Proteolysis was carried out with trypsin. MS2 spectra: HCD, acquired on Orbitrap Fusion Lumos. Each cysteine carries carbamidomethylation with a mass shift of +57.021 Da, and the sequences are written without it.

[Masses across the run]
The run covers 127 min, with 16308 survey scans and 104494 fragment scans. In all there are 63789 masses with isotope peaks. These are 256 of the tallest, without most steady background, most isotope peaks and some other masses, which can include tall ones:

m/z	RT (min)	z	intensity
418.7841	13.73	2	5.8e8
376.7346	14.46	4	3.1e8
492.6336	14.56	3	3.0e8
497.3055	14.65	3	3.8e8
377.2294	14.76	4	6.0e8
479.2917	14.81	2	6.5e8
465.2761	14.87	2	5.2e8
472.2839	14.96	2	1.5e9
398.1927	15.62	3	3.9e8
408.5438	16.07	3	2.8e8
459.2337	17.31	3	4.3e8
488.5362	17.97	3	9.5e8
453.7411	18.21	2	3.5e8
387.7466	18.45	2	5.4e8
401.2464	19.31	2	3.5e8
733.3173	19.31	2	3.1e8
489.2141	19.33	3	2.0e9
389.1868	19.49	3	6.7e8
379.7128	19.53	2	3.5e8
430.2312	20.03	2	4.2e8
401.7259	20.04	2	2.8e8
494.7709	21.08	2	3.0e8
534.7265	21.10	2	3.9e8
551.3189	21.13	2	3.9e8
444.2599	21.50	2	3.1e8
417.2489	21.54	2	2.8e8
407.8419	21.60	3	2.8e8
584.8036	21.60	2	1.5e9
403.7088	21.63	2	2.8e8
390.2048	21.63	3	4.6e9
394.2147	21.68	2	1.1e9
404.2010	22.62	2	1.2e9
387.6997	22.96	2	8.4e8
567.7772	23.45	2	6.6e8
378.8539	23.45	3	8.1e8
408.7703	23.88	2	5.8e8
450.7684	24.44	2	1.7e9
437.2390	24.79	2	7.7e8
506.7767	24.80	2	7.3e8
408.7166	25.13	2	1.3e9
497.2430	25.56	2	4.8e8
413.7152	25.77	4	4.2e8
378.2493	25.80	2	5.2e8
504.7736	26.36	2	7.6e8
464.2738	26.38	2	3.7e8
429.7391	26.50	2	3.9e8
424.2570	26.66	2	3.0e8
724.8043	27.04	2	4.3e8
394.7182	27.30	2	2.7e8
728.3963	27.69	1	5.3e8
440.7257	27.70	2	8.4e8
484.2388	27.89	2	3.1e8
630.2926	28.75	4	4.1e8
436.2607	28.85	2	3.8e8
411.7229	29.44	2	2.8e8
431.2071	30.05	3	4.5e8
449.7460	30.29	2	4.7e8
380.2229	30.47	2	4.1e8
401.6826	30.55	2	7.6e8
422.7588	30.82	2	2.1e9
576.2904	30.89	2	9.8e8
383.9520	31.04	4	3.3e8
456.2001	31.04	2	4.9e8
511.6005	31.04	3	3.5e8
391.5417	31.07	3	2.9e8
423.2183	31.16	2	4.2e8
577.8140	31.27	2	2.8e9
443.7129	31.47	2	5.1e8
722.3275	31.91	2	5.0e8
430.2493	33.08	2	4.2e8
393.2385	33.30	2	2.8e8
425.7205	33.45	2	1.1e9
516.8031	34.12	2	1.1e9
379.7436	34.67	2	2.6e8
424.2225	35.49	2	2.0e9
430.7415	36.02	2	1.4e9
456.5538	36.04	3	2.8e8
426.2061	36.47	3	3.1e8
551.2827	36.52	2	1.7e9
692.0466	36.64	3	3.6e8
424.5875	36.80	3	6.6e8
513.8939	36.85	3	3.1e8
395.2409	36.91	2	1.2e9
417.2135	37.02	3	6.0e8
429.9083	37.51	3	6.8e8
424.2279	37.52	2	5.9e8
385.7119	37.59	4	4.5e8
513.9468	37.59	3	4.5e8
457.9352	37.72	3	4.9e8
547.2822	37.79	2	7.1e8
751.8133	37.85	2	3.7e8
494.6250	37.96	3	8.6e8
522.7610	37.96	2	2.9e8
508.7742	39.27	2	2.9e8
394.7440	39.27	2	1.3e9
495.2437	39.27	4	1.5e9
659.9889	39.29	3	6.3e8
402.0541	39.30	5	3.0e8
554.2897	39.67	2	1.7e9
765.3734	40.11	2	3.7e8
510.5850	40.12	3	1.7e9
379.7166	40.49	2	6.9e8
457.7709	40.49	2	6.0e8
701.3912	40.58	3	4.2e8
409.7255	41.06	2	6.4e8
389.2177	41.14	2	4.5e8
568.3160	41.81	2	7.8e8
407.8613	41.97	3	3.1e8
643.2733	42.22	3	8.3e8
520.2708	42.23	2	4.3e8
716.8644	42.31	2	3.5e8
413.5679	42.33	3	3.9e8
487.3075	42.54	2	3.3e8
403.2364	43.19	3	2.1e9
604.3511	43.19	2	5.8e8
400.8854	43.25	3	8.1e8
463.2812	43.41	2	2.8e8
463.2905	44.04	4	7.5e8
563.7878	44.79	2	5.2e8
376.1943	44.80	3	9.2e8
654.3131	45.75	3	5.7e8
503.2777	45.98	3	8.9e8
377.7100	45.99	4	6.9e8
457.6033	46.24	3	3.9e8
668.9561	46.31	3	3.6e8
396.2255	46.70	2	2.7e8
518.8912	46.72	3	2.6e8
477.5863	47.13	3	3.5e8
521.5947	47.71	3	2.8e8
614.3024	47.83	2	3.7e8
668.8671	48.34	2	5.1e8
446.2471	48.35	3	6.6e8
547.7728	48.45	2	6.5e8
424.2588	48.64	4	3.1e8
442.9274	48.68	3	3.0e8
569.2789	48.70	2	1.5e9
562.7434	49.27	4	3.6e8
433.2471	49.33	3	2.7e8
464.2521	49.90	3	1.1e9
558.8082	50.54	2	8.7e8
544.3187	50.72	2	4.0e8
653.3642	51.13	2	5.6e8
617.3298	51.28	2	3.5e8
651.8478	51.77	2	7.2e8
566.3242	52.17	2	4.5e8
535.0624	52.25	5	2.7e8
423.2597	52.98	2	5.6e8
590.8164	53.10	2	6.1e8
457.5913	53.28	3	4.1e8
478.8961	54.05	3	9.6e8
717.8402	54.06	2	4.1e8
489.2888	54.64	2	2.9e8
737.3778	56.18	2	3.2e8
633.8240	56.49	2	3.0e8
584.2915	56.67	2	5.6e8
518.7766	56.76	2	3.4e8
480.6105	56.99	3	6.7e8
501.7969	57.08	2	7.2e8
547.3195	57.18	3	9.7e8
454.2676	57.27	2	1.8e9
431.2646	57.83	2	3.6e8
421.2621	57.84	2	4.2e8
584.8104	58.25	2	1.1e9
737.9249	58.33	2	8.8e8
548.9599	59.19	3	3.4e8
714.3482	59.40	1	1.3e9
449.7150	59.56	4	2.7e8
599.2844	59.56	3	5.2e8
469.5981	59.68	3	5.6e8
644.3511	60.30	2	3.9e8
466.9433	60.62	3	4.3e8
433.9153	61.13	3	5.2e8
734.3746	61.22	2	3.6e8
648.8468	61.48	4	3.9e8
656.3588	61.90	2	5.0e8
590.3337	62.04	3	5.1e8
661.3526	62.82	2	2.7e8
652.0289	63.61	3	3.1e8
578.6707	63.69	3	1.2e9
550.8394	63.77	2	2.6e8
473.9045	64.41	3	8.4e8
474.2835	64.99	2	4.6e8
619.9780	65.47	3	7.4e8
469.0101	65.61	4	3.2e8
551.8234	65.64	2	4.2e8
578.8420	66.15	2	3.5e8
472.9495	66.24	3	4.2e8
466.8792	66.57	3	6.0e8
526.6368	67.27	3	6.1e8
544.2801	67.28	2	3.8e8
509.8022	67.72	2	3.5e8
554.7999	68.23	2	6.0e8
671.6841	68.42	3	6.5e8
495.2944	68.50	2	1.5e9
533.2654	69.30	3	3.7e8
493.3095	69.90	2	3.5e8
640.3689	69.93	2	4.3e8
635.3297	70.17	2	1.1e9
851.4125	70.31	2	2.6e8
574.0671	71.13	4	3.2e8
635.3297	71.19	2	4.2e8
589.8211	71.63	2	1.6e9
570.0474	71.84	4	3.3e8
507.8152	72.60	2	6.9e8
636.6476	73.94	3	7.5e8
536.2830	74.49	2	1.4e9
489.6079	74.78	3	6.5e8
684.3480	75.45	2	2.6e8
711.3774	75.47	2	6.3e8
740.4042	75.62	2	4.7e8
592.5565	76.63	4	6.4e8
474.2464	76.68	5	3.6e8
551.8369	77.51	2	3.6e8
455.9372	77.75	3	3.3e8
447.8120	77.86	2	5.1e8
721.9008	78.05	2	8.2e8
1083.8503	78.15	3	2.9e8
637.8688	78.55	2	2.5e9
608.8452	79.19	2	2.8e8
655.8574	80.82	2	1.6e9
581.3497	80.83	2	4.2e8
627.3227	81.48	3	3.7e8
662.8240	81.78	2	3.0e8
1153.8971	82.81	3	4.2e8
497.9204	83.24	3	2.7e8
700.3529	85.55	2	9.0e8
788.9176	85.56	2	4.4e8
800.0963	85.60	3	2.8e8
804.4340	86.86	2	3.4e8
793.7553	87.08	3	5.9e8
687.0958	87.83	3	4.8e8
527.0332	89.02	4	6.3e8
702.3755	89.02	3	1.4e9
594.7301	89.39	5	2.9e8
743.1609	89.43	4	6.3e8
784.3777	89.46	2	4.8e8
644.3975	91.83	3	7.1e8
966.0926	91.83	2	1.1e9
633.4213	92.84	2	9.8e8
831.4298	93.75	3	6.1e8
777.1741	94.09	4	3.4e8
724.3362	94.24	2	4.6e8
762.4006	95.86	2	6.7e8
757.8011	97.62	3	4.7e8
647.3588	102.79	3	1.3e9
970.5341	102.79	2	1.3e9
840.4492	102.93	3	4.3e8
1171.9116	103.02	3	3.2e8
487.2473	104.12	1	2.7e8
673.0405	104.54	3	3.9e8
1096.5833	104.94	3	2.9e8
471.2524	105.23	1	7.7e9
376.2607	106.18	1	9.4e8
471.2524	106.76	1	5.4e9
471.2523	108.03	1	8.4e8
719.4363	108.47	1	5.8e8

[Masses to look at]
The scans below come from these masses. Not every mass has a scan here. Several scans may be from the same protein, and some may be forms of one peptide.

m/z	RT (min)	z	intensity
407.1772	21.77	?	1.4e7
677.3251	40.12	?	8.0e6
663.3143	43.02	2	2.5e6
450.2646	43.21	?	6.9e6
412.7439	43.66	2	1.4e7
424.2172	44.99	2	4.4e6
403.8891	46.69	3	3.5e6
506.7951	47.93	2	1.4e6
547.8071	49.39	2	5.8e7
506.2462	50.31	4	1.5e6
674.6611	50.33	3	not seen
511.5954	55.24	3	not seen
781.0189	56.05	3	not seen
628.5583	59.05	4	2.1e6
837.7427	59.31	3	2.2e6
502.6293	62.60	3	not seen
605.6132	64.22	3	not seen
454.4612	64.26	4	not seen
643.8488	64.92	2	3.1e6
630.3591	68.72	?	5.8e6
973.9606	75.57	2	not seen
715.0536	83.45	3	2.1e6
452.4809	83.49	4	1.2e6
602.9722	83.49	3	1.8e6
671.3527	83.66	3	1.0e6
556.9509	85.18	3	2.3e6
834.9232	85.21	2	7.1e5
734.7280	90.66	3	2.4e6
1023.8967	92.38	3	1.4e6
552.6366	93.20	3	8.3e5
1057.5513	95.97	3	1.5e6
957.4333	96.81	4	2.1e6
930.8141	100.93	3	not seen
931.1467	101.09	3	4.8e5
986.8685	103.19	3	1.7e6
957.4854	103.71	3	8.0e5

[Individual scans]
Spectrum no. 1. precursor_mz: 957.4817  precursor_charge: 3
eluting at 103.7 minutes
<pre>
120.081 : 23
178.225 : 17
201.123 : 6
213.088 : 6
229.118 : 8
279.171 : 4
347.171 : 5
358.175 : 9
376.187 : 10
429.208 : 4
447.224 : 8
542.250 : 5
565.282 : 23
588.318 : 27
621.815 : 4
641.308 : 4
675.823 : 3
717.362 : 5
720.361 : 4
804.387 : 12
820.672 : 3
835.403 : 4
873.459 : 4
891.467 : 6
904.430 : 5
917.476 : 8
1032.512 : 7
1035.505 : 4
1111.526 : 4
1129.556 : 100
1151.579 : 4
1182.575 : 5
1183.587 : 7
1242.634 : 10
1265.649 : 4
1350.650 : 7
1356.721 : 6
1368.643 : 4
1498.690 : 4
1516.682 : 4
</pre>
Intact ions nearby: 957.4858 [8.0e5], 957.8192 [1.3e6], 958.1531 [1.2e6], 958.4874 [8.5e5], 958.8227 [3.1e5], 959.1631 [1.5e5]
Leading candidate: EVFAPFSIFQDSFLIPDISEPGTWK
Chance of being right: 99%
Ion assignments: 588.32 = y(5); 717.36 = y(6); 804.39 = y(7); 917.48 = y(8); 1032.51 = y(9); 1129.56 = y(10); 565.28 = y(10)++; 1242.63 = y(11); 621.82 = y(11)++; 229.12 = b(2); 376.19 = b(3); 447.22 = b(4); 891.47 = b(8); 1368.64 = b(12); 1111.53 = y(10)-H2O; 358.18 = b(3)-H2O; 429.21 = b(4)-H2O; 873.46 = b(8)-H2O; 1350.65 = b(12)-H2O; 1498.69 = b(13)-NH3; 201.12 = a(2); 213.09 = int PD; 542.25 = int PDISE; 120.08 = F immonium

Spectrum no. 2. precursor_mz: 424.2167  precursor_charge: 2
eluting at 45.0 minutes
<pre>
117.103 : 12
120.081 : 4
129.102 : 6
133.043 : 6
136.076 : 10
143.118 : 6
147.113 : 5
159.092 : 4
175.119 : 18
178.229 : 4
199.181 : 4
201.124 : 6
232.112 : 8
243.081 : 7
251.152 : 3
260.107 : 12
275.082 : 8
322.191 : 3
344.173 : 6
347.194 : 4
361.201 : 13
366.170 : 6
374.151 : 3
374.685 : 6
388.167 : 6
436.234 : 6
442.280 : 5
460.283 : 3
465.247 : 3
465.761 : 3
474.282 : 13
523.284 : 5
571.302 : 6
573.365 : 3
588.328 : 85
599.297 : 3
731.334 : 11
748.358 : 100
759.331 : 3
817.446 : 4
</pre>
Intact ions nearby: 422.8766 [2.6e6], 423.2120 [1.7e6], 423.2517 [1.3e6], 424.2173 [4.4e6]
Leading candidate: VCGGWLR
Chance of being right: 85%
Competing matches: VCGGLWR 10%
Two adjacent residues could be the other way round.
Ion assignments, taking the likeliest candidate: 175.12 = y(1); 474.28 = y(3); 588.33 = y(5); 748.36 = y(6); 374.69 = y(6)++; 260.11 = b(2); 374.15 = b(4); 571.30 = y(5)-NH3; 731.33 = y(6)-NH3; 366.17 = y(6)-NH3++; 232.11 = a(2); 275.08 = int CGG; 133.04 = C(cam) immonium; 159.09 = W immonium

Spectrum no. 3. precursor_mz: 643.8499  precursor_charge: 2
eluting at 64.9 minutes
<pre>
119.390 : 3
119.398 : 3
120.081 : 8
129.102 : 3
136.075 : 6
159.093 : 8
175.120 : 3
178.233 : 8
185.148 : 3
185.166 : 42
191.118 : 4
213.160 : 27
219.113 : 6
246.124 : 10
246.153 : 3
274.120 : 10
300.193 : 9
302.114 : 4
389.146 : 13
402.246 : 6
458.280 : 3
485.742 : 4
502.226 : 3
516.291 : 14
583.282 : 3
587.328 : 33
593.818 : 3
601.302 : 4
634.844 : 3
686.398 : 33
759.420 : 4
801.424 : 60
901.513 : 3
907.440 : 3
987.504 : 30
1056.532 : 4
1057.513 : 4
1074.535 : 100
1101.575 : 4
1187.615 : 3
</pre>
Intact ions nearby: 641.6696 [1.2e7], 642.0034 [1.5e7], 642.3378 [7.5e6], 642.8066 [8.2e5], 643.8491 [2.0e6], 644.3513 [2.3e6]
Leading candidate: VLSWDVANGVAR
Chance of being right: 99%
Ion assignments: 175.12 = y(1); 402.25 = y(4); 516.29 = y(5); 587.33 = y(6); 686.40 = y(7); 801.42 = y(8); 987.50 = y(9); 1074.54 = y(10); 1187.62 = y(11); 213.16 = b(2); 300.19 = b(3); 601.30 = b(5); 485.74 = y(9)-NH3++; 1056.53 = y(10)-H2O; 1057.51 = y(10)-NH3; 185.17 = a(2); 634.84 = p-H2O++; 246.12 = int SW-CO; 274.12 = int SW; 302.11 = int WD; 389.15 = int SWD; 159.09 = W immonium

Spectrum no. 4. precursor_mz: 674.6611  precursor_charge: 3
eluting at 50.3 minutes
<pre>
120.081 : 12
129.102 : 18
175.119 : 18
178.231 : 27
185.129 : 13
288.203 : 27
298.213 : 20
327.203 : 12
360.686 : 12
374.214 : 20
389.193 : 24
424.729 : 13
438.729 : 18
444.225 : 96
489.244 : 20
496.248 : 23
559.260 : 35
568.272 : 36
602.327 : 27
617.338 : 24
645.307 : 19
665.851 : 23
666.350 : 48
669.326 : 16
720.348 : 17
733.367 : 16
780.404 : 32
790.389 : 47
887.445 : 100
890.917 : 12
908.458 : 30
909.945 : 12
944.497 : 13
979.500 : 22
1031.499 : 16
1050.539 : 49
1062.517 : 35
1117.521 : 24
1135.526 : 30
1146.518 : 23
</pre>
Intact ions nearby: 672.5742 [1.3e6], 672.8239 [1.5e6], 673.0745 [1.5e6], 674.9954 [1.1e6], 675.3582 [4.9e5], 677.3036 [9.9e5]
Leading candidate: GFHQLHGVDGSPGMLDQAR
Chance of being right: 99%
Ion assignments: 175.12 = y(1); 374.21 = y(3); 489.24 = y(4); 602.33 = y(5); 733.37 = y(6); 790.39 = y(7); 887.45 = y(8); 444.23 = y(8)++; 1031.50 = y(10); 1146.52 = y(11); 720.35 = b(6); 360.69 = b(6)++; 389.19 = b(7)++; 438.73 = b(8)++; 496.25 = b(9)++; 1135.53 = b(11); 568.27 = b(11)++; 645.31 = b(13)++; 1117.52 = b(11)-H2O; 559.26 = b(11)-H2O++; 120.08 = F immonium

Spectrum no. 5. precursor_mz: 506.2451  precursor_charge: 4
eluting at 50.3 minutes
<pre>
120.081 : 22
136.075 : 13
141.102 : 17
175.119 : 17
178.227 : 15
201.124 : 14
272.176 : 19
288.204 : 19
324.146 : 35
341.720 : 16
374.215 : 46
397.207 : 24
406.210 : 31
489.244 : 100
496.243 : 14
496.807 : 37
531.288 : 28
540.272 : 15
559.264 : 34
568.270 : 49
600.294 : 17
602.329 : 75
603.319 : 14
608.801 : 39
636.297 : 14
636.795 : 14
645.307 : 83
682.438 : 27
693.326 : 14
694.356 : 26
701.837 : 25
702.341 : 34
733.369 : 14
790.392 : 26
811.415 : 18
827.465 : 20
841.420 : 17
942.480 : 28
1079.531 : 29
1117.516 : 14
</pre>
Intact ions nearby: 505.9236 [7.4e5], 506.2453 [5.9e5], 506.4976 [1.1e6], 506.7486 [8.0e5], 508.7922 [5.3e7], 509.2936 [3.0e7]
The same neutral mass as scan 4, at another charge and at about the same time. Recurring here: scan 4's b(11)++, b(13)++, y(1), y(3), y(4), y(5), y(6) and y(7).
Leading candidate: GFHQLHGVDGSPGMLDQAR
Chance of being right: 90%
Ion assignments: 175.12 = y(1); 374.22 = y(3); 489.24 = y(4); 602.33 = y(5); 733.37 = y(6); 790.39 = y(7); 496.24 = b(9)++; 568.27 = b(11)++; 645.31 = b(13)++; 324.15 = b(3)-H2O; 1117.52 = b(11)-H2O; 559.26 = b(11)-H2O++; 636.30 = b(13)-H2O++; 636.80 = b(13)-NH3++; 120.08 = F immonium

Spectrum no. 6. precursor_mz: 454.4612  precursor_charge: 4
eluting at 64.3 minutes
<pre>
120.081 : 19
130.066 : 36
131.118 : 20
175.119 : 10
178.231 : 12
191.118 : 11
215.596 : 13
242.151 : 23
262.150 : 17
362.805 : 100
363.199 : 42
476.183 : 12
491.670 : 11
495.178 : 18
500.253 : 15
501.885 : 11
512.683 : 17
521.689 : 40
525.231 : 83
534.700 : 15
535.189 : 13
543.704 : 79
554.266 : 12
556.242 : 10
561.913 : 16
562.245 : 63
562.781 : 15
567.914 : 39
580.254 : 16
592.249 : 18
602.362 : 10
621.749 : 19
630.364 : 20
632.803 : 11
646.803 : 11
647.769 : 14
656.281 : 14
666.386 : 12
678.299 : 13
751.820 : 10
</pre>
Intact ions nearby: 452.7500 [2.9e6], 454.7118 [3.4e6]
Leading candidate: LQAFLGVPGEGQGCTSR, carrying a calcium ion in place of two protons (+37.947 Da) at an undetermined site
Chance of being right: 90%
Ion assignments: 175.12 = y(1); 262.15 = y(2); 363.20 = y(3); 580.25 = y(5); 495.18 = y(9)++; 543.70 = y(10)++; 621.75 = y(12)++; 678.30 = y(13)++; 751.82 = y(14)++; 242.15 = b(2); 630.36 = b(6); 562.25 = y(5)-H2O; 534.70 = y(10)-H2O++; 535.19 = y(10)-NH3++; 120.08 = F immonium

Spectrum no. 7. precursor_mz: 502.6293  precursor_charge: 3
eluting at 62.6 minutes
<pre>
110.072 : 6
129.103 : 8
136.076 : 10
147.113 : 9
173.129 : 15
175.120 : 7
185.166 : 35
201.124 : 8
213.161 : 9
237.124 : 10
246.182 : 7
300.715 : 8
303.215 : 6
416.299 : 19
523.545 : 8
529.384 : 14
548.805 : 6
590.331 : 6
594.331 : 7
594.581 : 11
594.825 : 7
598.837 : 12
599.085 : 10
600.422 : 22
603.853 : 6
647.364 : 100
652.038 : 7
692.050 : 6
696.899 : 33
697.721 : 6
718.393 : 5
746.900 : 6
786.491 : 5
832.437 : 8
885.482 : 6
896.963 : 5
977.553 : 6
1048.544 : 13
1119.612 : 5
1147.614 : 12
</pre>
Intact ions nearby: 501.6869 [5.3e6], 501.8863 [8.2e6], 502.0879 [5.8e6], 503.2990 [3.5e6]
Leading candidate: LVSNDRLVLSYVK
Chance of being right: 90%
Ion assignments: 147.11 = y(1); 246.18 = y(2); 603.85 = y(10)++; 647.36 = y(11)++; 696.90 = y(12)++; 213.16 = b(2); 129.10 = y(1)-H2O; 185.17 = a(2); 136.08 = Y immonium
Likely also present: ISLTHSLTRVPINDGNGEAILKR [z=5] - 175.12 = y(1); 201.12 = b(2); 303.22 = y(2); 416.30 = y(3); 529.38 = y(4); 600.42 = y(5); 786.49 = y(7)

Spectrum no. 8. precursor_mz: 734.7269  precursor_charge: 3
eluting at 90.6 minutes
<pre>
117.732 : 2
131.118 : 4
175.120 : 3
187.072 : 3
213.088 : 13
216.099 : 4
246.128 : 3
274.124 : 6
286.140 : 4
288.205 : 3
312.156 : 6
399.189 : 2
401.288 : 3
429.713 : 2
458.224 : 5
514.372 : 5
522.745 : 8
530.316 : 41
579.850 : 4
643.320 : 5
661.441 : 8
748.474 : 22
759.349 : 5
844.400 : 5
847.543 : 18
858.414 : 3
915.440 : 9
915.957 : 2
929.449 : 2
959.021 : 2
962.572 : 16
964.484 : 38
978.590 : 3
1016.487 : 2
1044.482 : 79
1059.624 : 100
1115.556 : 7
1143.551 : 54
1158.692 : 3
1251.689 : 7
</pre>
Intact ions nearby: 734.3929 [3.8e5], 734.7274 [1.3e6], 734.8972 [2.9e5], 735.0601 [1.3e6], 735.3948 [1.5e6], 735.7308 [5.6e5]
Leading candidate: DAVLRCEAEVPDVSFLLLR
Chance of being right: 99%
Ion assignments: 175.12 = y(1); 288.21 = y(2); 401.29 = y(3); 514.37 = y(4); 661.44 = y(5); 748.47 = y(6); 847.54 = y(7); 962.57 = y(8); 1059.62 = y(9); 530.32 = y(9)++; 1158.69 = y(10); 579.85 = y(10)++; 959.02 = y(16)++; 187.07 = b(2); 286.14 = b(3); 844.40 = b(7); 915.44 = b(8); 458.22 = b(8)++; 1044.48 = b(9); 522.75 = b(9)++; 1143.55 = b(10); 1016.49 = a(9); 1115.56 = a(10); 213.09 = int PD; 312.16 = int VPD; 399.19 = int PDVS

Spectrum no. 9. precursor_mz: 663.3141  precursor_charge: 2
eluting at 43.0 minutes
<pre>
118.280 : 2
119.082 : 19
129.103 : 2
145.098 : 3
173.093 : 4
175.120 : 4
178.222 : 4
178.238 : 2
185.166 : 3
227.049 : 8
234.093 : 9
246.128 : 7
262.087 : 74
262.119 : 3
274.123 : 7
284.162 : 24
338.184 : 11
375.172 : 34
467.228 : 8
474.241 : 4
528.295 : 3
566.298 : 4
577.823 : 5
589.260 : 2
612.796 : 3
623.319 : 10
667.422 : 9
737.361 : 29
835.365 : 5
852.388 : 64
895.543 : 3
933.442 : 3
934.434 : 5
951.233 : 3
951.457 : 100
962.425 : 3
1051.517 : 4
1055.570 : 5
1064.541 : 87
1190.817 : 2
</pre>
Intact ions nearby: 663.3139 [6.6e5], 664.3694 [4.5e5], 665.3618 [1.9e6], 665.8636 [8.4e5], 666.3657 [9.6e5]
Leading candidate: TCIVDNGVEYR
Chance of being right: 99%
Ion assignments: 175.12 = y(1); 338.18 = y(2); 467.23 = y(3); 566.30 = y(4); 623.32 = y(5); 737.36 = y(6); 852.39 = y(7); 951.46 = y(8); 1064.54 = y(9); 612.80 = y(10)++; 262.09 = b(2); 375.17 = b(3); 474.24 = b(4); 835.37 = y(7)-NH3; 933.44 = y(8)-H2O; 934.43 = y(8)-NH3; 234.09 = a(2); 246.13 = int CI-CO; 274.12 = int CI

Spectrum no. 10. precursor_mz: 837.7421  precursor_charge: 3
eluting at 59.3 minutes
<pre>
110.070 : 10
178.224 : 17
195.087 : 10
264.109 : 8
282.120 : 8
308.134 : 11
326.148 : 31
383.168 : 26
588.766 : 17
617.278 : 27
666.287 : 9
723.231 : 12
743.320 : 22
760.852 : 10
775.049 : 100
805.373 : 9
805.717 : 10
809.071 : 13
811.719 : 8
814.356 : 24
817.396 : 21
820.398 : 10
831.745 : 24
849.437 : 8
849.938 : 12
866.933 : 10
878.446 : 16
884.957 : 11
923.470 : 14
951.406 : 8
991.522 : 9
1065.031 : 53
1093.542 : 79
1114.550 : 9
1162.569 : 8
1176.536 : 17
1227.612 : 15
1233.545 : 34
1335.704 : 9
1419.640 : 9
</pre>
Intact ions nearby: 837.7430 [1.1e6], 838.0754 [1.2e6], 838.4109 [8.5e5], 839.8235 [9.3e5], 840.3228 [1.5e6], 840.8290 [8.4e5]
Leading candidate: STHGPADLVLTSVGPQHAGTYSCR
Chance of being right: 99%
Ion assignments: 743.32 = y(6); 814.36 = y(7); 951.41 = y(8); 1176.54 = y(10); 588.77 = y(10)++; 1233.55 = y(11); 617.28 = y(11)++; 1419.64 = y(13); 760.85 = y(14)++; 817.40 = y(15)++; 866.93 = y(16)++; 923.47 = y(17)++; 1065.03 = y(20)++; 1093.54 = y(21)++; 775.05 = y(22)+++; 326.15 = b(3); 383.17 = b(4); 666.29 = b(7); 878.45 = b(9); 991.52 = b(10); 1335.70 = b(14); 849.44 = b(17)++; 884.96 = b(18)++; 308.13 = b(3)-H2O; 831.75 = p-H2O+++; 195.09 = int HG; 110.07 = H immonium; 849.94 = b(17)++ 13C

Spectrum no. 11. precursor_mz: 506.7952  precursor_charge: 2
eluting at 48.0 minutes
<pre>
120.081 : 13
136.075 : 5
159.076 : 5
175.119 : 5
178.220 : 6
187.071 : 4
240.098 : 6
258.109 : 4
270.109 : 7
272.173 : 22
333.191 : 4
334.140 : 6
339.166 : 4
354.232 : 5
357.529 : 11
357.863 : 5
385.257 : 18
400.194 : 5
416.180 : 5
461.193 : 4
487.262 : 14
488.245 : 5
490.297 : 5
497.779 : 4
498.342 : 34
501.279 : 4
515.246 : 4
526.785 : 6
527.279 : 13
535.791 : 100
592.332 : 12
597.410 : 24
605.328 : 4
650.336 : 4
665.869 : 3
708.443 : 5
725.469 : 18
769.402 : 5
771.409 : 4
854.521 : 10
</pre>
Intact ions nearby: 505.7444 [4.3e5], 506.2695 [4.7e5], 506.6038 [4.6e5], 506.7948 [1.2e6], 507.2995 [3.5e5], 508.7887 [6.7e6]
Leading candidate: ASEQVLLPR
Chance of being right: 99%
Ion assignments: 175.12 = y(1); 272.17 = y(2); 385.26 = y(3); 498.34 = y(4); 597.41 = y(5); 725.47 = y(6); 854.52 = y(7); 159.08 = b(2); 416.18 = b(4); 515.25 = b(5); 708.44 = y(6)-NH3; 270.11 = b(3)-H2O

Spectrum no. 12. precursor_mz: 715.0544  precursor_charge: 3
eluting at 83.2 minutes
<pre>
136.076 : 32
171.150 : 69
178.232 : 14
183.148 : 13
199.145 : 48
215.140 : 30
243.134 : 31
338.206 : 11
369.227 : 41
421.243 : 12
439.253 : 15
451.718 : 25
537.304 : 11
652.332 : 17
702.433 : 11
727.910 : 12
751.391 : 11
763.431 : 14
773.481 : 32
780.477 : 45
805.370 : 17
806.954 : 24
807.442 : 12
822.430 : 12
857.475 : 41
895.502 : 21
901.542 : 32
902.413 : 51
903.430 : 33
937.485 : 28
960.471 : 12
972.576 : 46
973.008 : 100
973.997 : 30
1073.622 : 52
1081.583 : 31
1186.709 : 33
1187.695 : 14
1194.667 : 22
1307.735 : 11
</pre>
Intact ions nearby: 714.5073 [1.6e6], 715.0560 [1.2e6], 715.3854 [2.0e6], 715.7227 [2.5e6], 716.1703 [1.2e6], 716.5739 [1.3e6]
Leading candidate: VVACTSAFLLWDPSKVPPR
Chance of being right: 99%
Ion assignments: 369.23 = y(3); 780.48 = y(7); 895.50 = y(8); 1081.58 = y(9); 1194.67 = y(10); 1307.74 = y(11); 727.91 = y(12)++; 763.43 = y(13)++; 806.95 = y(14)++; 857.48 = y(15)++; 937.49 = y(16)++; 973.01 = y(17)++; 199.15 = b(2); 439.25 = y(8)-H2O++; 171.15 = a(2)
Likely also present: EILTAQALELSLK [z=2] - 243.13 = b(2); 773.48 = y(7); 901.54 = y(8); 972.58 = y(9); 1073.62 = y(10); 1186.71 = y(11)

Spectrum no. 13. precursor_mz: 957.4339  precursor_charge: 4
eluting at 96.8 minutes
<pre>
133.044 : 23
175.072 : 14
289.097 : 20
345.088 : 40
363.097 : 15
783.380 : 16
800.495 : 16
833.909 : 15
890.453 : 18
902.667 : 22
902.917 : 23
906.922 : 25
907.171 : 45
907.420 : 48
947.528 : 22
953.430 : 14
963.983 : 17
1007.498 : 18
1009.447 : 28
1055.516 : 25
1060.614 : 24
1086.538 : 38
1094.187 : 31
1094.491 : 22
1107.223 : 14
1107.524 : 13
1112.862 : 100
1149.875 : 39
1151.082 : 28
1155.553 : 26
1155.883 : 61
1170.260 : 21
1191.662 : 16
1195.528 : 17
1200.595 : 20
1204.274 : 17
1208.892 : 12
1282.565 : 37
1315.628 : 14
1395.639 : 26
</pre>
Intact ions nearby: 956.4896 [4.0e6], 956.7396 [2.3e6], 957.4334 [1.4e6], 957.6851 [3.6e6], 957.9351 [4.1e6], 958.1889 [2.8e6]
Leading candidate: DSCQGDSGGPHVTEVEGTSFLTGIISWGEECAMKGK
Chance of being right: 90%
Ion assignments: 1009.45 = y(9); 1195.53 = y(10); 1282.57 = y(11); 1395.64 = y(12); 783.38 = y(14)++; 833.91 = y(15)++; 890.45 = y(16)++; 963.98 = y(17)++; 1007.50 = y(18)++; 1086.54 = y(20)++; 1200.60 = y(22)++; 1315.63 = y(24)++; 1055.52 = y(30)+++; 1112.86 = y(32)+++; 1155.55 = y(33)+++; 1208.89 = y(34)+++; 906.92 = y(34)++++; 363.10 = b(3); 345.09 = b(3)-H2O; 175.07 = a(2); 289.10 = int CQ; 133.04 = C(cam) immonium; 907.17 = y(34)++++ 13C; 907.42 = y(34)++++ 13C2; 1155.88 = y(33)+++ 13C

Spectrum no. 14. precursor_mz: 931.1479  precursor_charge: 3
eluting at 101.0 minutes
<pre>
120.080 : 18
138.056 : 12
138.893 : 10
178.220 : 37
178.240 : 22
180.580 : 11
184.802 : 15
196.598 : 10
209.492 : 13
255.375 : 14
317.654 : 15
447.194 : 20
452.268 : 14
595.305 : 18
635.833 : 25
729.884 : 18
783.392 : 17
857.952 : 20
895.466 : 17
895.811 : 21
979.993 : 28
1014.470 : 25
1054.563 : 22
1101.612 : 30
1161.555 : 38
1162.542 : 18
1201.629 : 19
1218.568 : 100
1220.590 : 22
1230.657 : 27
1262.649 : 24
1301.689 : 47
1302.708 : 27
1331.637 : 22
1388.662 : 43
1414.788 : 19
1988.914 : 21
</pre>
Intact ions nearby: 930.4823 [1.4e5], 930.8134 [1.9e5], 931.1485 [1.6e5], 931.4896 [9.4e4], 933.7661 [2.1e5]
Leading candidate: QNIRDNISLFSLGIGFDVDYDFLK picked at isotope +2
Chance of being right: 90%
Ion assignments: 1014.47 = y(8); 1161.56 = y(9); 1218.57 = y(10); 1331.64 = y(11); 1388.66 = y(12); 1054.56 = b(9); 1201.63 = b(10); 729.88 = b(13)++; 635.83 = b(11)-H2O++; 120.08 = F immonium

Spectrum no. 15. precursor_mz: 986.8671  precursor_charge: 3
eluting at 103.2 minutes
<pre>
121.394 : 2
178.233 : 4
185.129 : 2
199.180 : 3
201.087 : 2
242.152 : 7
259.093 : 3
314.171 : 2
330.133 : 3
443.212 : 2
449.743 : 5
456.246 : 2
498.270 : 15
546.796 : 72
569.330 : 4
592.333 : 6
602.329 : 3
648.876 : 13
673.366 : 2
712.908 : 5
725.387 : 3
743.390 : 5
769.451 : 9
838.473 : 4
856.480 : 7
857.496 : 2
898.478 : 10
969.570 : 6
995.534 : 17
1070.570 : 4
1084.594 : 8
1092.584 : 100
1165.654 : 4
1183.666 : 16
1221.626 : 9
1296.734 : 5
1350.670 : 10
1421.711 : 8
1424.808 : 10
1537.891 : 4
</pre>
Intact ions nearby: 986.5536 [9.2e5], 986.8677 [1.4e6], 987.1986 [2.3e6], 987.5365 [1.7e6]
Leading candidate: LLGSDGSLLLDVLQLAEEPPPQAGQELR
Chance of being right: 99%
Ion assignments: 602.33 = y(5); 673.37 = y(6); 898.48 = y(8); 449.74 = y(8)++; 995.53 = y(9); 498.27 = y(9)++; 1092.58 = y(10); 546.80 = y(10)++; 1221.63 = y(11); 1350.67 = y(12); 1421.71 = y(13); 743.39 = b(8); 856.48 = b(9); 969.57 = b(10); 1084.59 = b(11); 1183.67 = b(12); 1424.81 = b(14); 1537.89 = b(15); 725.39 = b(8)-H2O; 838.47 = b(9)-H2O; 1165.65 = b(12)-H2O; 199.18 = a(2); 185.13 = int LA; 201.09 = int AE; 242.15 = int LQ; 259.09 = int EE; 314.17 = int LAE; 330.13 = int AEE; 443.21 = int LAEE; 456.25 = int DVLQ

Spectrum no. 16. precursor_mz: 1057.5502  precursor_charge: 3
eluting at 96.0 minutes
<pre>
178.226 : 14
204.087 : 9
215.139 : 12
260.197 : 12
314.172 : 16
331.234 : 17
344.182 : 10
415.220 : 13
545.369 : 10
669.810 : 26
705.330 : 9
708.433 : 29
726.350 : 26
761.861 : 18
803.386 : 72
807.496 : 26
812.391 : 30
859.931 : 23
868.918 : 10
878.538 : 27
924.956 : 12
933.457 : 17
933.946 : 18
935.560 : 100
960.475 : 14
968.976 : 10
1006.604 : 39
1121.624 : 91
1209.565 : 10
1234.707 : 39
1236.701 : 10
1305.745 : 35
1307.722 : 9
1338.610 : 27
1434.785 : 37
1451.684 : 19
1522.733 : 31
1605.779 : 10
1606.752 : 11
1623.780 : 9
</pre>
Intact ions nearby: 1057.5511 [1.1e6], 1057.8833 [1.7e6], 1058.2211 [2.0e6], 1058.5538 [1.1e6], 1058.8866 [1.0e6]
Leading candidate: LAELMEQHQEELATIEALDAGAVYTLALK
Chance of being right: 99%
Ion assignments: 260.20 = y(2); 331.23 = y(3); 545.37 = y(5); 708.43 = y(6); 807.50 = y(7); 878.54 = y(8); 935.56 = y(9); 1006.60 = y(10); 1121.62 = y(11); 1234.71 = y(12); 1305.75 = y(13); 1434.79 = y(14); 314.17 = b(3); 1209.57 = b(10); 1338.61 = b(11); 669.81 = b(11)++; 1451.68 = b(12); 726.35 = b(12)++; 1522.73 = b(13); 761.86 = b(13)++; 1623.78 = b(14); 812.39 = b(14)++; 868.92 = b(15)++; 933.46 = b(16)++; 968.98 = b(17)++; 1605.78 = b(14)-H2O; 1606.75 = b(14)-NH3; 803.39 = b(14)-H2O++; 859.93 = b(15)-H2O++; 924.96 = b(16)-NH3++; 960.48 = b(17)-NH3++; 215.14 = int TI; 344.18 = int TIE; 415.22 = int ELAT

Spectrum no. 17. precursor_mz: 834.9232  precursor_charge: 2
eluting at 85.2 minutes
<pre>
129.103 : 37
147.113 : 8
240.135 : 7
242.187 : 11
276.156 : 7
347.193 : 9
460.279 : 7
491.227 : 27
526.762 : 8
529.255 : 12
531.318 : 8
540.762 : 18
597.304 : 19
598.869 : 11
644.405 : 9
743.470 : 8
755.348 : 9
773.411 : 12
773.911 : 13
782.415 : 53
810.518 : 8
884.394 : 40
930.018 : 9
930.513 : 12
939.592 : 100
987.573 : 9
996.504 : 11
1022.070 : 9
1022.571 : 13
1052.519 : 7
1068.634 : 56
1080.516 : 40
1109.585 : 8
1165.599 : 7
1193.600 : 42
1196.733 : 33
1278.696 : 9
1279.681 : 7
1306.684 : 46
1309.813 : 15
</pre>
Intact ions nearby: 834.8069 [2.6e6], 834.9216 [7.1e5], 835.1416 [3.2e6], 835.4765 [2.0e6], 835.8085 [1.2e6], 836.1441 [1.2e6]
Leading candidate: GCLTQLYHNIFFR
Chance of being right: 55%
Ion assignments: 996.50 = y(7); 1109.59 = y(8)

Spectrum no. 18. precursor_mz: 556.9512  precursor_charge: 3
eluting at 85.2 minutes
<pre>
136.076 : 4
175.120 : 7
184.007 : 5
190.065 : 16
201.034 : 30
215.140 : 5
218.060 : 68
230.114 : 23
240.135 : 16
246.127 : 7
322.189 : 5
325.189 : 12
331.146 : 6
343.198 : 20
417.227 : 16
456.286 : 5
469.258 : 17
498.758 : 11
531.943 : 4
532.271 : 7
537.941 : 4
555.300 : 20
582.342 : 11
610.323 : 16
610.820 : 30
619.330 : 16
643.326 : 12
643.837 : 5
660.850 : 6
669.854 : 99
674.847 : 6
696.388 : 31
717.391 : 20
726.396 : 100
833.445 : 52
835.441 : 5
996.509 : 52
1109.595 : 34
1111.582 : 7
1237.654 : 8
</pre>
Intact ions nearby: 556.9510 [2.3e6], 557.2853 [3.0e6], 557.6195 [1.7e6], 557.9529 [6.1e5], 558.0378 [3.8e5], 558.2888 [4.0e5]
Leading candidate: GCLTQLYHNIFFR
Chance of being right: 99%
Ion assignments: 175.12 = y(1); 322.19 = y(2); 469.26 = y(3); 582.34 = y(4); 696.39 = y(5); 833.45 = y(6); 417.23 = y(6)++; 996.51 = y(7); 498.76 = y(7)++; 1109.60 = y(8); 555.30 = y(8)++; 1237.65 = y(9); 619.33 = y(9)++; 669.85 = y(10)++; 726.40 = y(11)++; 537.94 = y(12)+++; 218.06 = b(2); 331.15 = b(3); 610.82 = y(9)-NH3++; 660.85 = y(10)-H2O++; 717.39 = y(11)-H2O++; 190.07 = a(2); 215.14 = int LT; 230.11 = int TQ; 325.19 = int LTQ-H2O; 343.20 = int LTQ; 456.29 = int LTQL; 136.08 = Y immonium

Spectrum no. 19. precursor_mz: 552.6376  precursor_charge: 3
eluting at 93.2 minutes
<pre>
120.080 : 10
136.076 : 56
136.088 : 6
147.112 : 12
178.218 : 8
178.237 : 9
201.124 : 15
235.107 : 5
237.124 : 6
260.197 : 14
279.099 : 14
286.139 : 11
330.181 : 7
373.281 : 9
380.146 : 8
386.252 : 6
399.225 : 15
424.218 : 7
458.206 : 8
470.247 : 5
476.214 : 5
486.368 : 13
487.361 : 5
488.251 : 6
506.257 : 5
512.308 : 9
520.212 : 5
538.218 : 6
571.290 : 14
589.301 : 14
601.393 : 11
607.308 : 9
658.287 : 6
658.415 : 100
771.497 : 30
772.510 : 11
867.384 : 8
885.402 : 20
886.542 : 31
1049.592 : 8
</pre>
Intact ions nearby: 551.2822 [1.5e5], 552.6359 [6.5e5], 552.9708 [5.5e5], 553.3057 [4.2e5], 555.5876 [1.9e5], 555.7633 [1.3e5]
Leading candidate: FSISATYDLGDILLK
Chance of being right: 99%
Ion assignments: 147.11 = y(1); 260.20 = y(2); 373.28 = y(3); 486.37 = y(4); 601.39 = y(5); 658.42 = y(6); 771.50 = y(7); 386.25 = y(7)++; 1049.59 = y(9); 235.11 = b(2); 506.26 = b(5); 607.31 = b(6); 885.40 = b(8); 330.18 = b(3)-H2O; 488.25 = b(5)-H2O; 589.30 = b(6)-H2O; 867.38 = b(8)-H2O; 201.12 = int SI; 279.10 = int YD; 286.14 = int DLG; 380.15 = int TYD; 399.23 = int LGDI; 120.08 = F immonium; 136.08 = Y immonium

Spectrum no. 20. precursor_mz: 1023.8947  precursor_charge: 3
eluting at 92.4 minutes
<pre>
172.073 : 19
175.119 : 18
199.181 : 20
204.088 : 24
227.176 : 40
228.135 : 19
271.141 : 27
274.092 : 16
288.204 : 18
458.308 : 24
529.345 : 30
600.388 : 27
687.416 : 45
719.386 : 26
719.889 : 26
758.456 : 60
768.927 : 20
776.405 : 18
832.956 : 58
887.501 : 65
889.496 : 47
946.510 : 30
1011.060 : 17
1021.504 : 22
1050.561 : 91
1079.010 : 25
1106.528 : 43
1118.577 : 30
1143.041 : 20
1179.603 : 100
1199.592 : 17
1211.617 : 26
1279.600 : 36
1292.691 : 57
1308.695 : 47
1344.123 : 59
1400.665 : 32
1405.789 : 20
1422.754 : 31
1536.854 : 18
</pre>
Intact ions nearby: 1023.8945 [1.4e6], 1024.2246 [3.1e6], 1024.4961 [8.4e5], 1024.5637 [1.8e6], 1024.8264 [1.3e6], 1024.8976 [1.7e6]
Leading candidate: LIVQPNTRLEGSEVQLLEYEASAAGLIR
Chance of being right: 99%
Ion assignments: 175.12 = y(1); 288.20 = y(2); 458.31 = y(4); 529.35 = y(5); 600.39 = y(6); 687.42 = y(7); 758.46 = y(8); 887.50 = y(9); 1050.56 = y(10); 1179.60 = y(11); 1292.69 = y(12); 1405.79 = y(13); 1308.70 = y(24)++; 227.18 = b(2); 719.39 = b(13)++; 1536.85 = b(14); 768.93 = b(14)++; 832.96 = b(15)++; 889.50 = b(16)++; 199.18 = a(2); 228.14 = int VQ; 719.89 = b(13)++ 13C

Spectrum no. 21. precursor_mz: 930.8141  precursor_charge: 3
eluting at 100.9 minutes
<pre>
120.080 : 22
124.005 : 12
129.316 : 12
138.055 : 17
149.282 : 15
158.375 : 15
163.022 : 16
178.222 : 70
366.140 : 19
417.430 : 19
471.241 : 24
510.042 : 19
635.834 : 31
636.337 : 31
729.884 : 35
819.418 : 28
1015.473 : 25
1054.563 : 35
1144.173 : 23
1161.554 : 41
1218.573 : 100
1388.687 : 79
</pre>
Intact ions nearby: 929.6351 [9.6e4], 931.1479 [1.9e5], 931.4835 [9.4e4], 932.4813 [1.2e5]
Leading candidate: QNIRDNISLFSLGIGFDVDYDFLK picked at isotope +1
Chance of being right: 90%
Ion assignments: 1161.55 = y(9); 1218.57 = y(10); 1388.69 = y(12); 471.24 = b(8)++; 1054.56 = b(9); 729.88 = b(13)++; 635.83 = b(11)-H2O++; 120.08 = F immonium; 636.34 = b(11)-H2O++ 13C

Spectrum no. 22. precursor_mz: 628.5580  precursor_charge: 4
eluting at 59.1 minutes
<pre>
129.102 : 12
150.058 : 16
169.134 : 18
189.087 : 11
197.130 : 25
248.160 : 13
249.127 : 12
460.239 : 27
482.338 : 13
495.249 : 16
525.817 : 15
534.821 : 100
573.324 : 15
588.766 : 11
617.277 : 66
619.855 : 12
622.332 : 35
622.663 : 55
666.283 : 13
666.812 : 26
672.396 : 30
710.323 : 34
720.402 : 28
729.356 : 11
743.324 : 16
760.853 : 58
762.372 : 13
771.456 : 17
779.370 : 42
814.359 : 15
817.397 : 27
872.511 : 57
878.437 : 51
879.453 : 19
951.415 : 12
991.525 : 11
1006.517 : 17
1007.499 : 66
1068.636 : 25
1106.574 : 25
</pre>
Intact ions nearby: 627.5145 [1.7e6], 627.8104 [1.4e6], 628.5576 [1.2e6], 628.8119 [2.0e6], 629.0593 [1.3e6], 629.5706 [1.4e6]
Same neutral mass as scan 10, at another charge and at about the same time. Shared peaks include that scan's b(10), y(6), y(7), y(8), y(10)++, y(11)++, y(14)++ and y(15)++.
Leading candidate: STHGPADLVLTSVGPQHAGTYSCR
Chance of being right: 99%
Ion assignments: 743.32 = y(6); 814.36 = y(7); 951.42 = y(8); 588.77 = y(10)++; 617.28 = y(11)++; 666.81 = y(12)++; 710.32 = y(13)++; 760.85 = y(14)++; 817.40 = y(15)++; 729.36 = y(21)+++; 189.09 = b(2); 666.28 = b(7); 779.37 = b(8); 878.44 = b(9); 991.53 = b(10); 1007.50 = y(19)-H2O++

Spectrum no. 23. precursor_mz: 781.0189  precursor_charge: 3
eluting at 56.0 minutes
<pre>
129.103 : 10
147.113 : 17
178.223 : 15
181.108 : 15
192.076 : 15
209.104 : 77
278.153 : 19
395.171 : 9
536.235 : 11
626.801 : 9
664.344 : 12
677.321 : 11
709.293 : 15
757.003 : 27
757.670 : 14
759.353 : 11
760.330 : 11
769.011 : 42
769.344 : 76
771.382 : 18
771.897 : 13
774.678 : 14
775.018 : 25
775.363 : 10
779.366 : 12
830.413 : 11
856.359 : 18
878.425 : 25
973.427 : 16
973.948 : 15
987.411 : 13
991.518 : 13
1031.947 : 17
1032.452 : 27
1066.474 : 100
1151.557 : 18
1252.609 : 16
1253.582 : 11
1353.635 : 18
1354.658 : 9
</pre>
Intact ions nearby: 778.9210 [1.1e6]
Leading candidate: AHGEGQEFMTTCLVDKEEMK picked at isotope +1
Chance of being right: 99%
Ion assignments: 147.11 = y(1); 278.15 = y(2); 536.24 = y(4); 664.34 = y(5); 779.37 = y(6); 878.43 = y(7); 991.52 = y(8); 1151.56 = y(9); 1252.61 = y(10); 626.80 = y(10)++; 1353.64 = y(11); 677.32 = y(11)++; 973.43 = y(16)++; 1066.47 = y(18)++; 757.00 = y(19)+++; 209.10 = b(2); 395.17 = b(4); 709.29 = b(7); 856.36 = b(8); 987.41 = b(9); 1031.95 = b(18)++; 129.10 = y(1)-H2O; 181.11 = a(2); 774.68 = p-H2O+++; 775.02 = p-NH3+++; 1032.45 = b(18)++ 13C

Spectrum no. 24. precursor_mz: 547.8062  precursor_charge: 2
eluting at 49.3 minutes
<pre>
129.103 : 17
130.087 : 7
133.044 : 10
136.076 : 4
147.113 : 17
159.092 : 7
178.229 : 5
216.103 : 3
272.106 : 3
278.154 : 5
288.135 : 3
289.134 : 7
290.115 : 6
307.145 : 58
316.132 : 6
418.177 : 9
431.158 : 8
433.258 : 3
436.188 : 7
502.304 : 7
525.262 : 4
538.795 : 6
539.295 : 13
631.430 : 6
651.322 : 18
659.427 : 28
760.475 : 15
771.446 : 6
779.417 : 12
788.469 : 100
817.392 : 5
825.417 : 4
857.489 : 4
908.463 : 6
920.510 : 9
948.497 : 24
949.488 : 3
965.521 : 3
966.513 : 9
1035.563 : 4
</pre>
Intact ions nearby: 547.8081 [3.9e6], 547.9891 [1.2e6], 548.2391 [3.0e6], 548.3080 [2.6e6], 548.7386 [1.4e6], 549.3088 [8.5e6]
Leading candidate: RIYLLECK
Chance of being right: 99%
Ion assignments: 147.11 = y(1); 307.15 = y(2); 436.19 = y(3); 825.42 = y(6); 433.26 = b(3); 659.43 = b(5); 788.47 = b(6); 948.50 = b(7); 129.10 = y(1)-H2O; 130.09 = y(1)-NH3; 289.13 = y(2)-H2O; 290.12 = y(2)-NH3; 418.18 = y(3)-H2O; 771.45 = b(6)-NH3; 631.43 = a(5); 760.48 = a(6); 920.51 = a(7); 539.30 = p-NH3++; 133.04 = C(cam) immonium; 136.08 = Y immonium

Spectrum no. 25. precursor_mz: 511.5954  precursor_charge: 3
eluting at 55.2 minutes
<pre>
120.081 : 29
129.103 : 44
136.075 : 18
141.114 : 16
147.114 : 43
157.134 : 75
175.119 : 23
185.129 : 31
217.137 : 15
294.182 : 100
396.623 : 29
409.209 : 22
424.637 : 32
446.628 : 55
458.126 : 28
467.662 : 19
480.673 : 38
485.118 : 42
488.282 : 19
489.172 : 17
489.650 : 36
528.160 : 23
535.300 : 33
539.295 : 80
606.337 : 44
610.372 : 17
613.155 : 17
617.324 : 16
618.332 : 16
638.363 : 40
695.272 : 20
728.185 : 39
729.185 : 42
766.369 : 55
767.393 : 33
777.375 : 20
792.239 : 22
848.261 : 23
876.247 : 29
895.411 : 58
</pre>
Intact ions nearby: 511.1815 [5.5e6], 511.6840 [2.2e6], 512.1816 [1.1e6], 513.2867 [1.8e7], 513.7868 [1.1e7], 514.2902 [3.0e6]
Leading candidate: GRDPLVECANFVR
Chance of being right: 99%
Ion assignments: 175.12 = y(1); 535.30 = y(4); 606.34 = y(5); 766.37 = y(6); 895.41 = y(7); 539.30 = b(5); 638.36 = b(6); 610.37 = a(6); 120.08 = F immonium

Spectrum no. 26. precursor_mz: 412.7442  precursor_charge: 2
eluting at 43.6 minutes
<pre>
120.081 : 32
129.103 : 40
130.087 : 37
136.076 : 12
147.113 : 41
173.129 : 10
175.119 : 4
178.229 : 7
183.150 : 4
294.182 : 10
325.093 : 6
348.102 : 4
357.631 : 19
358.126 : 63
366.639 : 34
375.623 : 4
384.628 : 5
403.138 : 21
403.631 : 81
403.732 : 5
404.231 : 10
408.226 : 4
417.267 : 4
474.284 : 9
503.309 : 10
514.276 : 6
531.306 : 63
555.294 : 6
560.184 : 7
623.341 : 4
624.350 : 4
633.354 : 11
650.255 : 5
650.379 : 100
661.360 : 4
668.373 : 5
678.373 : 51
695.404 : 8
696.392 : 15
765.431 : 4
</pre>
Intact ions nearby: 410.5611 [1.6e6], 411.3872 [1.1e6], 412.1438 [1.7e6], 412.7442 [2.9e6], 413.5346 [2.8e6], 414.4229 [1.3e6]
Leading candidate: RIFGGFK
Chance of being right: 99%
Ion assignments: 147.11 = y(1); 294.18 = y(2); 408.23 = y(4); 555.29 = y(5); 668.37 = y(6); 417.27 = b(3); 474.28 = b(4); 531.31 = b(5); 678.37 = b(6); 129.10 = y(1)-H2O; 130.09 = y(1)-NH3; 514.28 = b(5)-NH3; 503.31 = a(5); 650.38 = a(6); 404.23 = p-NH3++; 120.08 = F immonium

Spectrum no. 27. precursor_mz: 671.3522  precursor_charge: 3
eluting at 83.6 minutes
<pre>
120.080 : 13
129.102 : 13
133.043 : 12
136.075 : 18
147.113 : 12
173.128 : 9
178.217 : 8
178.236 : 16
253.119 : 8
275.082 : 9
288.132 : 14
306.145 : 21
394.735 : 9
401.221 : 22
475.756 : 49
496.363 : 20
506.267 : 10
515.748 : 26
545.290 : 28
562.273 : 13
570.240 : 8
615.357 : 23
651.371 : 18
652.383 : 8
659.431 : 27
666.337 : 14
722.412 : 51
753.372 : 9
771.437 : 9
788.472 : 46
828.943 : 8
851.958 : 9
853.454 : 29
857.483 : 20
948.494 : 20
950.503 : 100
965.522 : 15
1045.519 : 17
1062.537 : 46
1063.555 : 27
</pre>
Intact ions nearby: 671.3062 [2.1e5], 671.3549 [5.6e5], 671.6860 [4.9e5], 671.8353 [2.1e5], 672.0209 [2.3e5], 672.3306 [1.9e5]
Leading candidate: LRLLYECNPMAYVIEK
Chance of being right: 99%
Ion assignments: 147.11 = y(1); 651.37 = y(5); 722.41 = y(6); 853.45 = y(7); 950.50 = y(8); 475.76 = y(8)++; 496.36 = b(4); 659.43 = b(5); 788.47 = b(6); 394.74 = b(6)++; 948.49 = b(7); 1062.54 = b(8); 129.10 = y(1)-H2O; 771.44 = b(6)-NH3; 1045.52 = b(8)-NH3; 275.08 = int CN; 562.27 = int PMAYV; 133.04 = C(cam) immonium; 136.08 = Y immonium

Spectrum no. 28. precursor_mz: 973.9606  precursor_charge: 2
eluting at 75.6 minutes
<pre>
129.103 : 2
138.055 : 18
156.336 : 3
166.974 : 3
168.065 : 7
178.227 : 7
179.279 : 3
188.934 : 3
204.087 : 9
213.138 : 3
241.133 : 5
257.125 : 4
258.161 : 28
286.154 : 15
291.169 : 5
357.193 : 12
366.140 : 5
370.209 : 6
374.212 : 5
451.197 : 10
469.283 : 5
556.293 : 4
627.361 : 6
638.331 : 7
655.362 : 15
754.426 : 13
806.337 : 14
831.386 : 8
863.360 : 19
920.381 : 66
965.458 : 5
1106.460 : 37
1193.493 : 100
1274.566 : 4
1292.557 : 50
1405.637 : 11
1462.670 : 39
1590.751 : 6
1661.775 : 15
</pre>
Leading candidate: WVAQGLVSWGGPEECGSK
Chance of being right: 99%
Ion assignments: 291.17 = y(3); 451.20 = y(4); 806.34 = y(7); 863.36 = y(8); 920.38 = y(9); 1106.46 = y(10); 1193.49 = y(11); 1292.56 = y(12); 1405.64 = y(13); 1462.67 = y(14); 1661.78 = y(16); 831.39 = y(16)++; 286.15 = b(2); 357.19 = b(3); 655.36 = b(6); 754.43 = b(7); 129.10 = y(1)-H2O; 1274.57 = y(12)-H2O; 638.33 = b(6)-NH3; 258.16 = a(2); 627.36 = a(6); 965.46 = p-NH3++; 257.13 = int AQG; 370.21 = int AQGL

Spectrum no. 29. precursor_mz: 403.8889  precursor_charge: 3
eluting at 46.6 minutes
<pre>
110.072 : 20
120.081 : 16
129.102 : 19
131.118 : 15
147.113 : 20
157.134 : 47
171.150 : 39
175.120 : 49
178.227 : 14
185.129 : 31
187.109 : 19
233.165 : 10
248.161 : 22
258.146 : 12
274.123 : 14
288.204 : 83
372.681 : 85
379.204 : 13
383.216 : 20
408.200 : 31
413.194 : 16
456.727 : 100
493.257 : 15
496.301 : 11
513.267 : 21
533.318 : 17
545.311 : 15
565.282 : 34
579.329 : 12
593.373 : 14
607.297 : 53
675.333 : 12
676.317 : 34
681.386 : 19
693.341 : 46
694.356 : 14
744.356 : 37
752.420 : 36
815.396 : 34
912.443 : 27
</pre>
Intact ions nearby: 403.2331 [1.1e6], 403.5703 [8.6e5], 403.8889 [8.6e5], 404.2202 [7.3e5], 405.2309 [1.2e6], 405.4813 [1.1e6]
Leading candidate: LALPAHNFNGR
Chance of being right: 99%
Ion assignments: 175.12 = y(1); 493.26 = y(4); 607.30 = y(5); 744.36 = y(6); 372.68 = y(6)++; 815.40 = y(7); 408.20 = y(7)++; 912.44 = y(8); 456.73 = y(8)++; 513.27 = y(9)++; 185.13 = b(2); 157.13 = a(2); 110.07 = H immonium; 120.08 = F immonium

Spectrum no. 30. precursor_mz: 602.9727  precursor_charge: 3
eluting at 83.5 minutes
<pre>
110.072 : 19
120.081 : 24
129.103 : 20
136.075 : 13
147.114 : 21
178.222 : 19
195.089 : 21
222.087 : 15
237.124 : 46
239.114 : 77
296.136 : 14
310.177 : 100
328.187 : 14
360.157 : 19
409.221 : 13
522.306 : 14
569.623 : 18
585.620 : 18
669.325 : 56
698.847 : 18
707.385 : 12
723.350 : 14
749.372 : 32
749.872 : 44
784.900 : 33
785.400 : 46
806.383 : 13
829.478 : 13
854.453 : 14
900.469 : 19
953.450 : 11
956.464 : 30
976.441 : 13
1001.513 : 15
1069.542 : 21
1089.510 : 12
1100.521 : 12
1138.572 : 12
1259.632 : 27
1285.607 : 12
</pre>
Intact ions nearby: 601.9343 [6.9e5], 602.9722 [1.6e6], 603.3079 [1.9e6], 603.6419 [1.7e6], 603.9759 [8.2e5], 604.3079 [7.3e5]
Leading candidate: THGLLGQFFHPFDYK
Chance of being right: 99%
Ion assignments: 147.11 = y(1); 310.18 = y(2); 669.33 = y(5); 806.38 = y(6); 953.45 = y(7); 1100.52 = y(8); 1285.61 = y(10); 784.90 = y(13)++; 239.11 = b(2); 296.14 = b(3); 409.22 = b(4); 522.31 = b(5); 707.39 = b(7); 854.45 = b(8); 1001.51 = b(9); 1138.57 = b(10); 749.37 = b(13)++; 129.10 = y(1)-H2O; 195.09 = int HG; 360.16 = int PFD; 110.07 = H immonium; 120.08 = F immonium; 136.08 = Y immonium; 749.87 = b(13)++ 13C; 785.40 = y(13)++ 13C

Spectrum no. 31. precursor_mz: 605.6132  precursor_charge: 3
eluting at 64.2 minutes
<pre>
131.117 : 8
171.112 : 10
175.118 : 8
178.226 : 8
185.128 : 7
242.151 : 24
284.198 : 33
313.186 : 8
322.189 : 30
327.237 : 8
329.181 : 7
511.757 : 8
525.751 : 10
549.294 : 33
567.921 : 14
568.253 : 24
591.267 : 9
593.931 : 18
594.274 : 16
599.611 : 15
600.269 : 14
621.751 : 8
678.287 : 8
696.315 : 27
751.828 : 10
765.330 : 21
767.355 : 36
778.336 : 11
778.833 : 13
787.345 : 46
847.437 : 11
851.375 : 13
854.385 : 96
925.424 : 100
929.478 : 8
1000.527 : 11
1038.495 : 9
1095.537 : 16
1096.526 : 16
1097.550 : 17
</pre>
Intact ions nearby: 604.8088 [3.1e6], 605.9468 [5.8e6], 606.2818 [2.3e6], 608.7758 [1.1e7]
Leading candidate: LQAFLGVPGEGQGCTSR, carrying a calcium ion in place of two protons (+37.947 Da) at an undetermined site
Chance of being right: 40%
Ion assignments: 175.12 = y(1); 765.33 = y(7); 621.75 = y(12)++; 678.29 = y(13)++; 751.83 = y(14)++; 787.35 = y(15)++; 851.38 = y(16)++; 567.92 = y(16)+++; 242.15 = b(2); 313.19 = b(3); 778.34 = y(15)-H2O++; 778.83 = y(15)-NH3++; 599.61 = p-H2O+++; 568.25 = y(16)+++ 13C

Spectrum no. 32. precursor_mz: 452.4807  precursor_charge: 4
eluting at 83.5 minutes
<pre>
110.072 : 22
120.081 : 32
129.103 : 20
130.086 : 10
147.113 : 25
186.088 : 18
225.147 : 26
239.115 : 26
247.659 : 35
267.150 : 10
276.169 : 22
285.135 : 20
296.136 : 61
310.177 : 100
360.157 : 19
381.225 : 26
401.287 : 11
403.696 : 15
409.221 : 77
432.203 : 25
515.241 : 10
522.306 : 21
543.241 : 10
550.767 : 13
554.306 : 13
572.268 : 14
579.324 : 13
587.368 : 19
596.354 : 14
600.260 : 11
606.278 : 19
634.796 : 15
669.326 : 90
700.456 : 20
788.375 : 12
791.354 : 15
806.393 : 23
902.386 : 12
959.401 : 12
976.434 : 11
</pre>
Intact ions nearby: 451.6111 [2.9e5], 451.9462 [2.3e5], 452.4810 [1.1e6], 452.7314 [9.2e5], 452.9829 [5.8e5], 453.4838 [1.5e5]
The same neutral mass as scan 30, in a different charge state and at about the same time. Shared peaks include scan 30's b(2), b(3), b(4), b(5), y(1), y(2), y(5) and y(6).
Leading candidate: THGLLGQFFHPFDYK
Chance of being right: 99%
Ion assignments: 147.11 = y(1); 310.18 = y(2); 572.27 = y(4); 669.33 = y(5); 806.39 = y(6); 403.70 = y(6)++; 550.77 = y(8)++; 239.12 = b(2); 296.14 = b(3); 409.22 = b(4); 522.31 = b(5); 579.32 = b(6); 129.10 = y(1)-H2O; 130.09 = y(1)-NH3; 788.38 = y(6)-H2O; 606.28 = y(9)-NH3++; 634.80 = y(10)-NH3++; 381.23 = a(4); 186.09 = int GQ; 285.14 = int FH; 360.16 = int PFD; 432.20 = int FFH; 110.07 = H immonium; 120.08 = F immonium
Likely also present: RVPNSVLWLLR [z=3] - 401.29 = y(3); 554.31 = b(5); 587.37 = y(4); 700.46 = y(5)

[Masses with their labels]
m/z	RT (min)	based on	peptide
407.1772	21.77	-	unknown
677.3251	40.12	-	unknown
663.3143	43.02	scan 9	TCIVDNGVEYR
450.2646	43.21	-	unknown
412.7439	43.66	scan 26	RIFGGFK
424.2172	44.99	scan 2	VCGGWLR
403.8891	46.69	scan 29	LALPAHNFNGR
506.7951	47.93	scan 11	ASEQVLLPR
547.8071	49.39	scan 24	RIYLLECK
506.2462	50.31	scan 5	GFHQLHGVDGSPGMLDQAR
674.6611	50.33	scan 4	GFHQLHGVDGSPGMLDQAR
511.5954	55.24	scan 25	GRDPLVECANFVR
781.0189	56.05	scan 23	AHGEGQEFMTTCLVDKEEMK picked at isotope +1
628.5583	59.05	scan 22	STHGPADLVLTSVGPQHAGTYSCR
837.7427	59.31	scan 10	STHGPADLVLTSVGPQHAGTYSCR
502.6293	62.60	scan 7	LVSNDRLVLSYVK
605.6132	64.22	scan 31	LQAFLGVPGEGQGCTSR plus a calcium ion in place of two protons (+37.947 Da), site not determined (only a guess)
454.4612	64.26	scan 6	LQAFLGVPGEGQGCTSR with a calcium ion in place of two protons (+37.947 Da); the site is not settled
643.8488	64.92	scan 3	VLSWDVANGVAR
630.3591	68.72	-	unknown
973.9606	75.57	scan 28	WVAQGLVSWGGPEECGSK
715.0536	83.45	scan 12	VVACTSAFLLWDPSKVPPR
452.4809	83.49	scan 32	THGLLGQFFHPFDYK
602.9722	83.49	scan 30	THGLLGQFFHPFDYK
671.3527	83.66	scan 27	LRLLYECNPMAYVIEK
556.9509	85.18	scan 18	GCLTQLYHNIFFR
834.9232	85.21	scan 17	GCLTQLYHNIFFR (uncertain)
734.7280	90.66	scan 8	DAVLRCEAEVPDVSFLLLR
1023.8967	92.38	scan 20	LIVQPNTRLEGSEVQLLEYEASAAGLIR
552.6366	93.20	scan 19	FSISATYDLGDILLK
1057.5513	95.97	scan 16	LAELMEQHQEELATIEALDAGAVYTLALK
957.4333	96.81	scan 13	DSCQGDSGGPHVTEVEGTSFLTGIISWGEECAMKGK
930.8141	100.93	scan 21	QNIRDNISLFSLGIGFDVDYDFLK picked at isotope +1
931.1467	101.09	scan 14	QNIRDNISLFSLGIGFDVDYDFLK picked at isotope +2
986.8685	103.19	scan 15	LLGSDGSLLLDVLQLAEEPPPQAGQELR
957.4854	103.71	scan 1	EVFAPFSIFQDSFLIPDISEPGTWK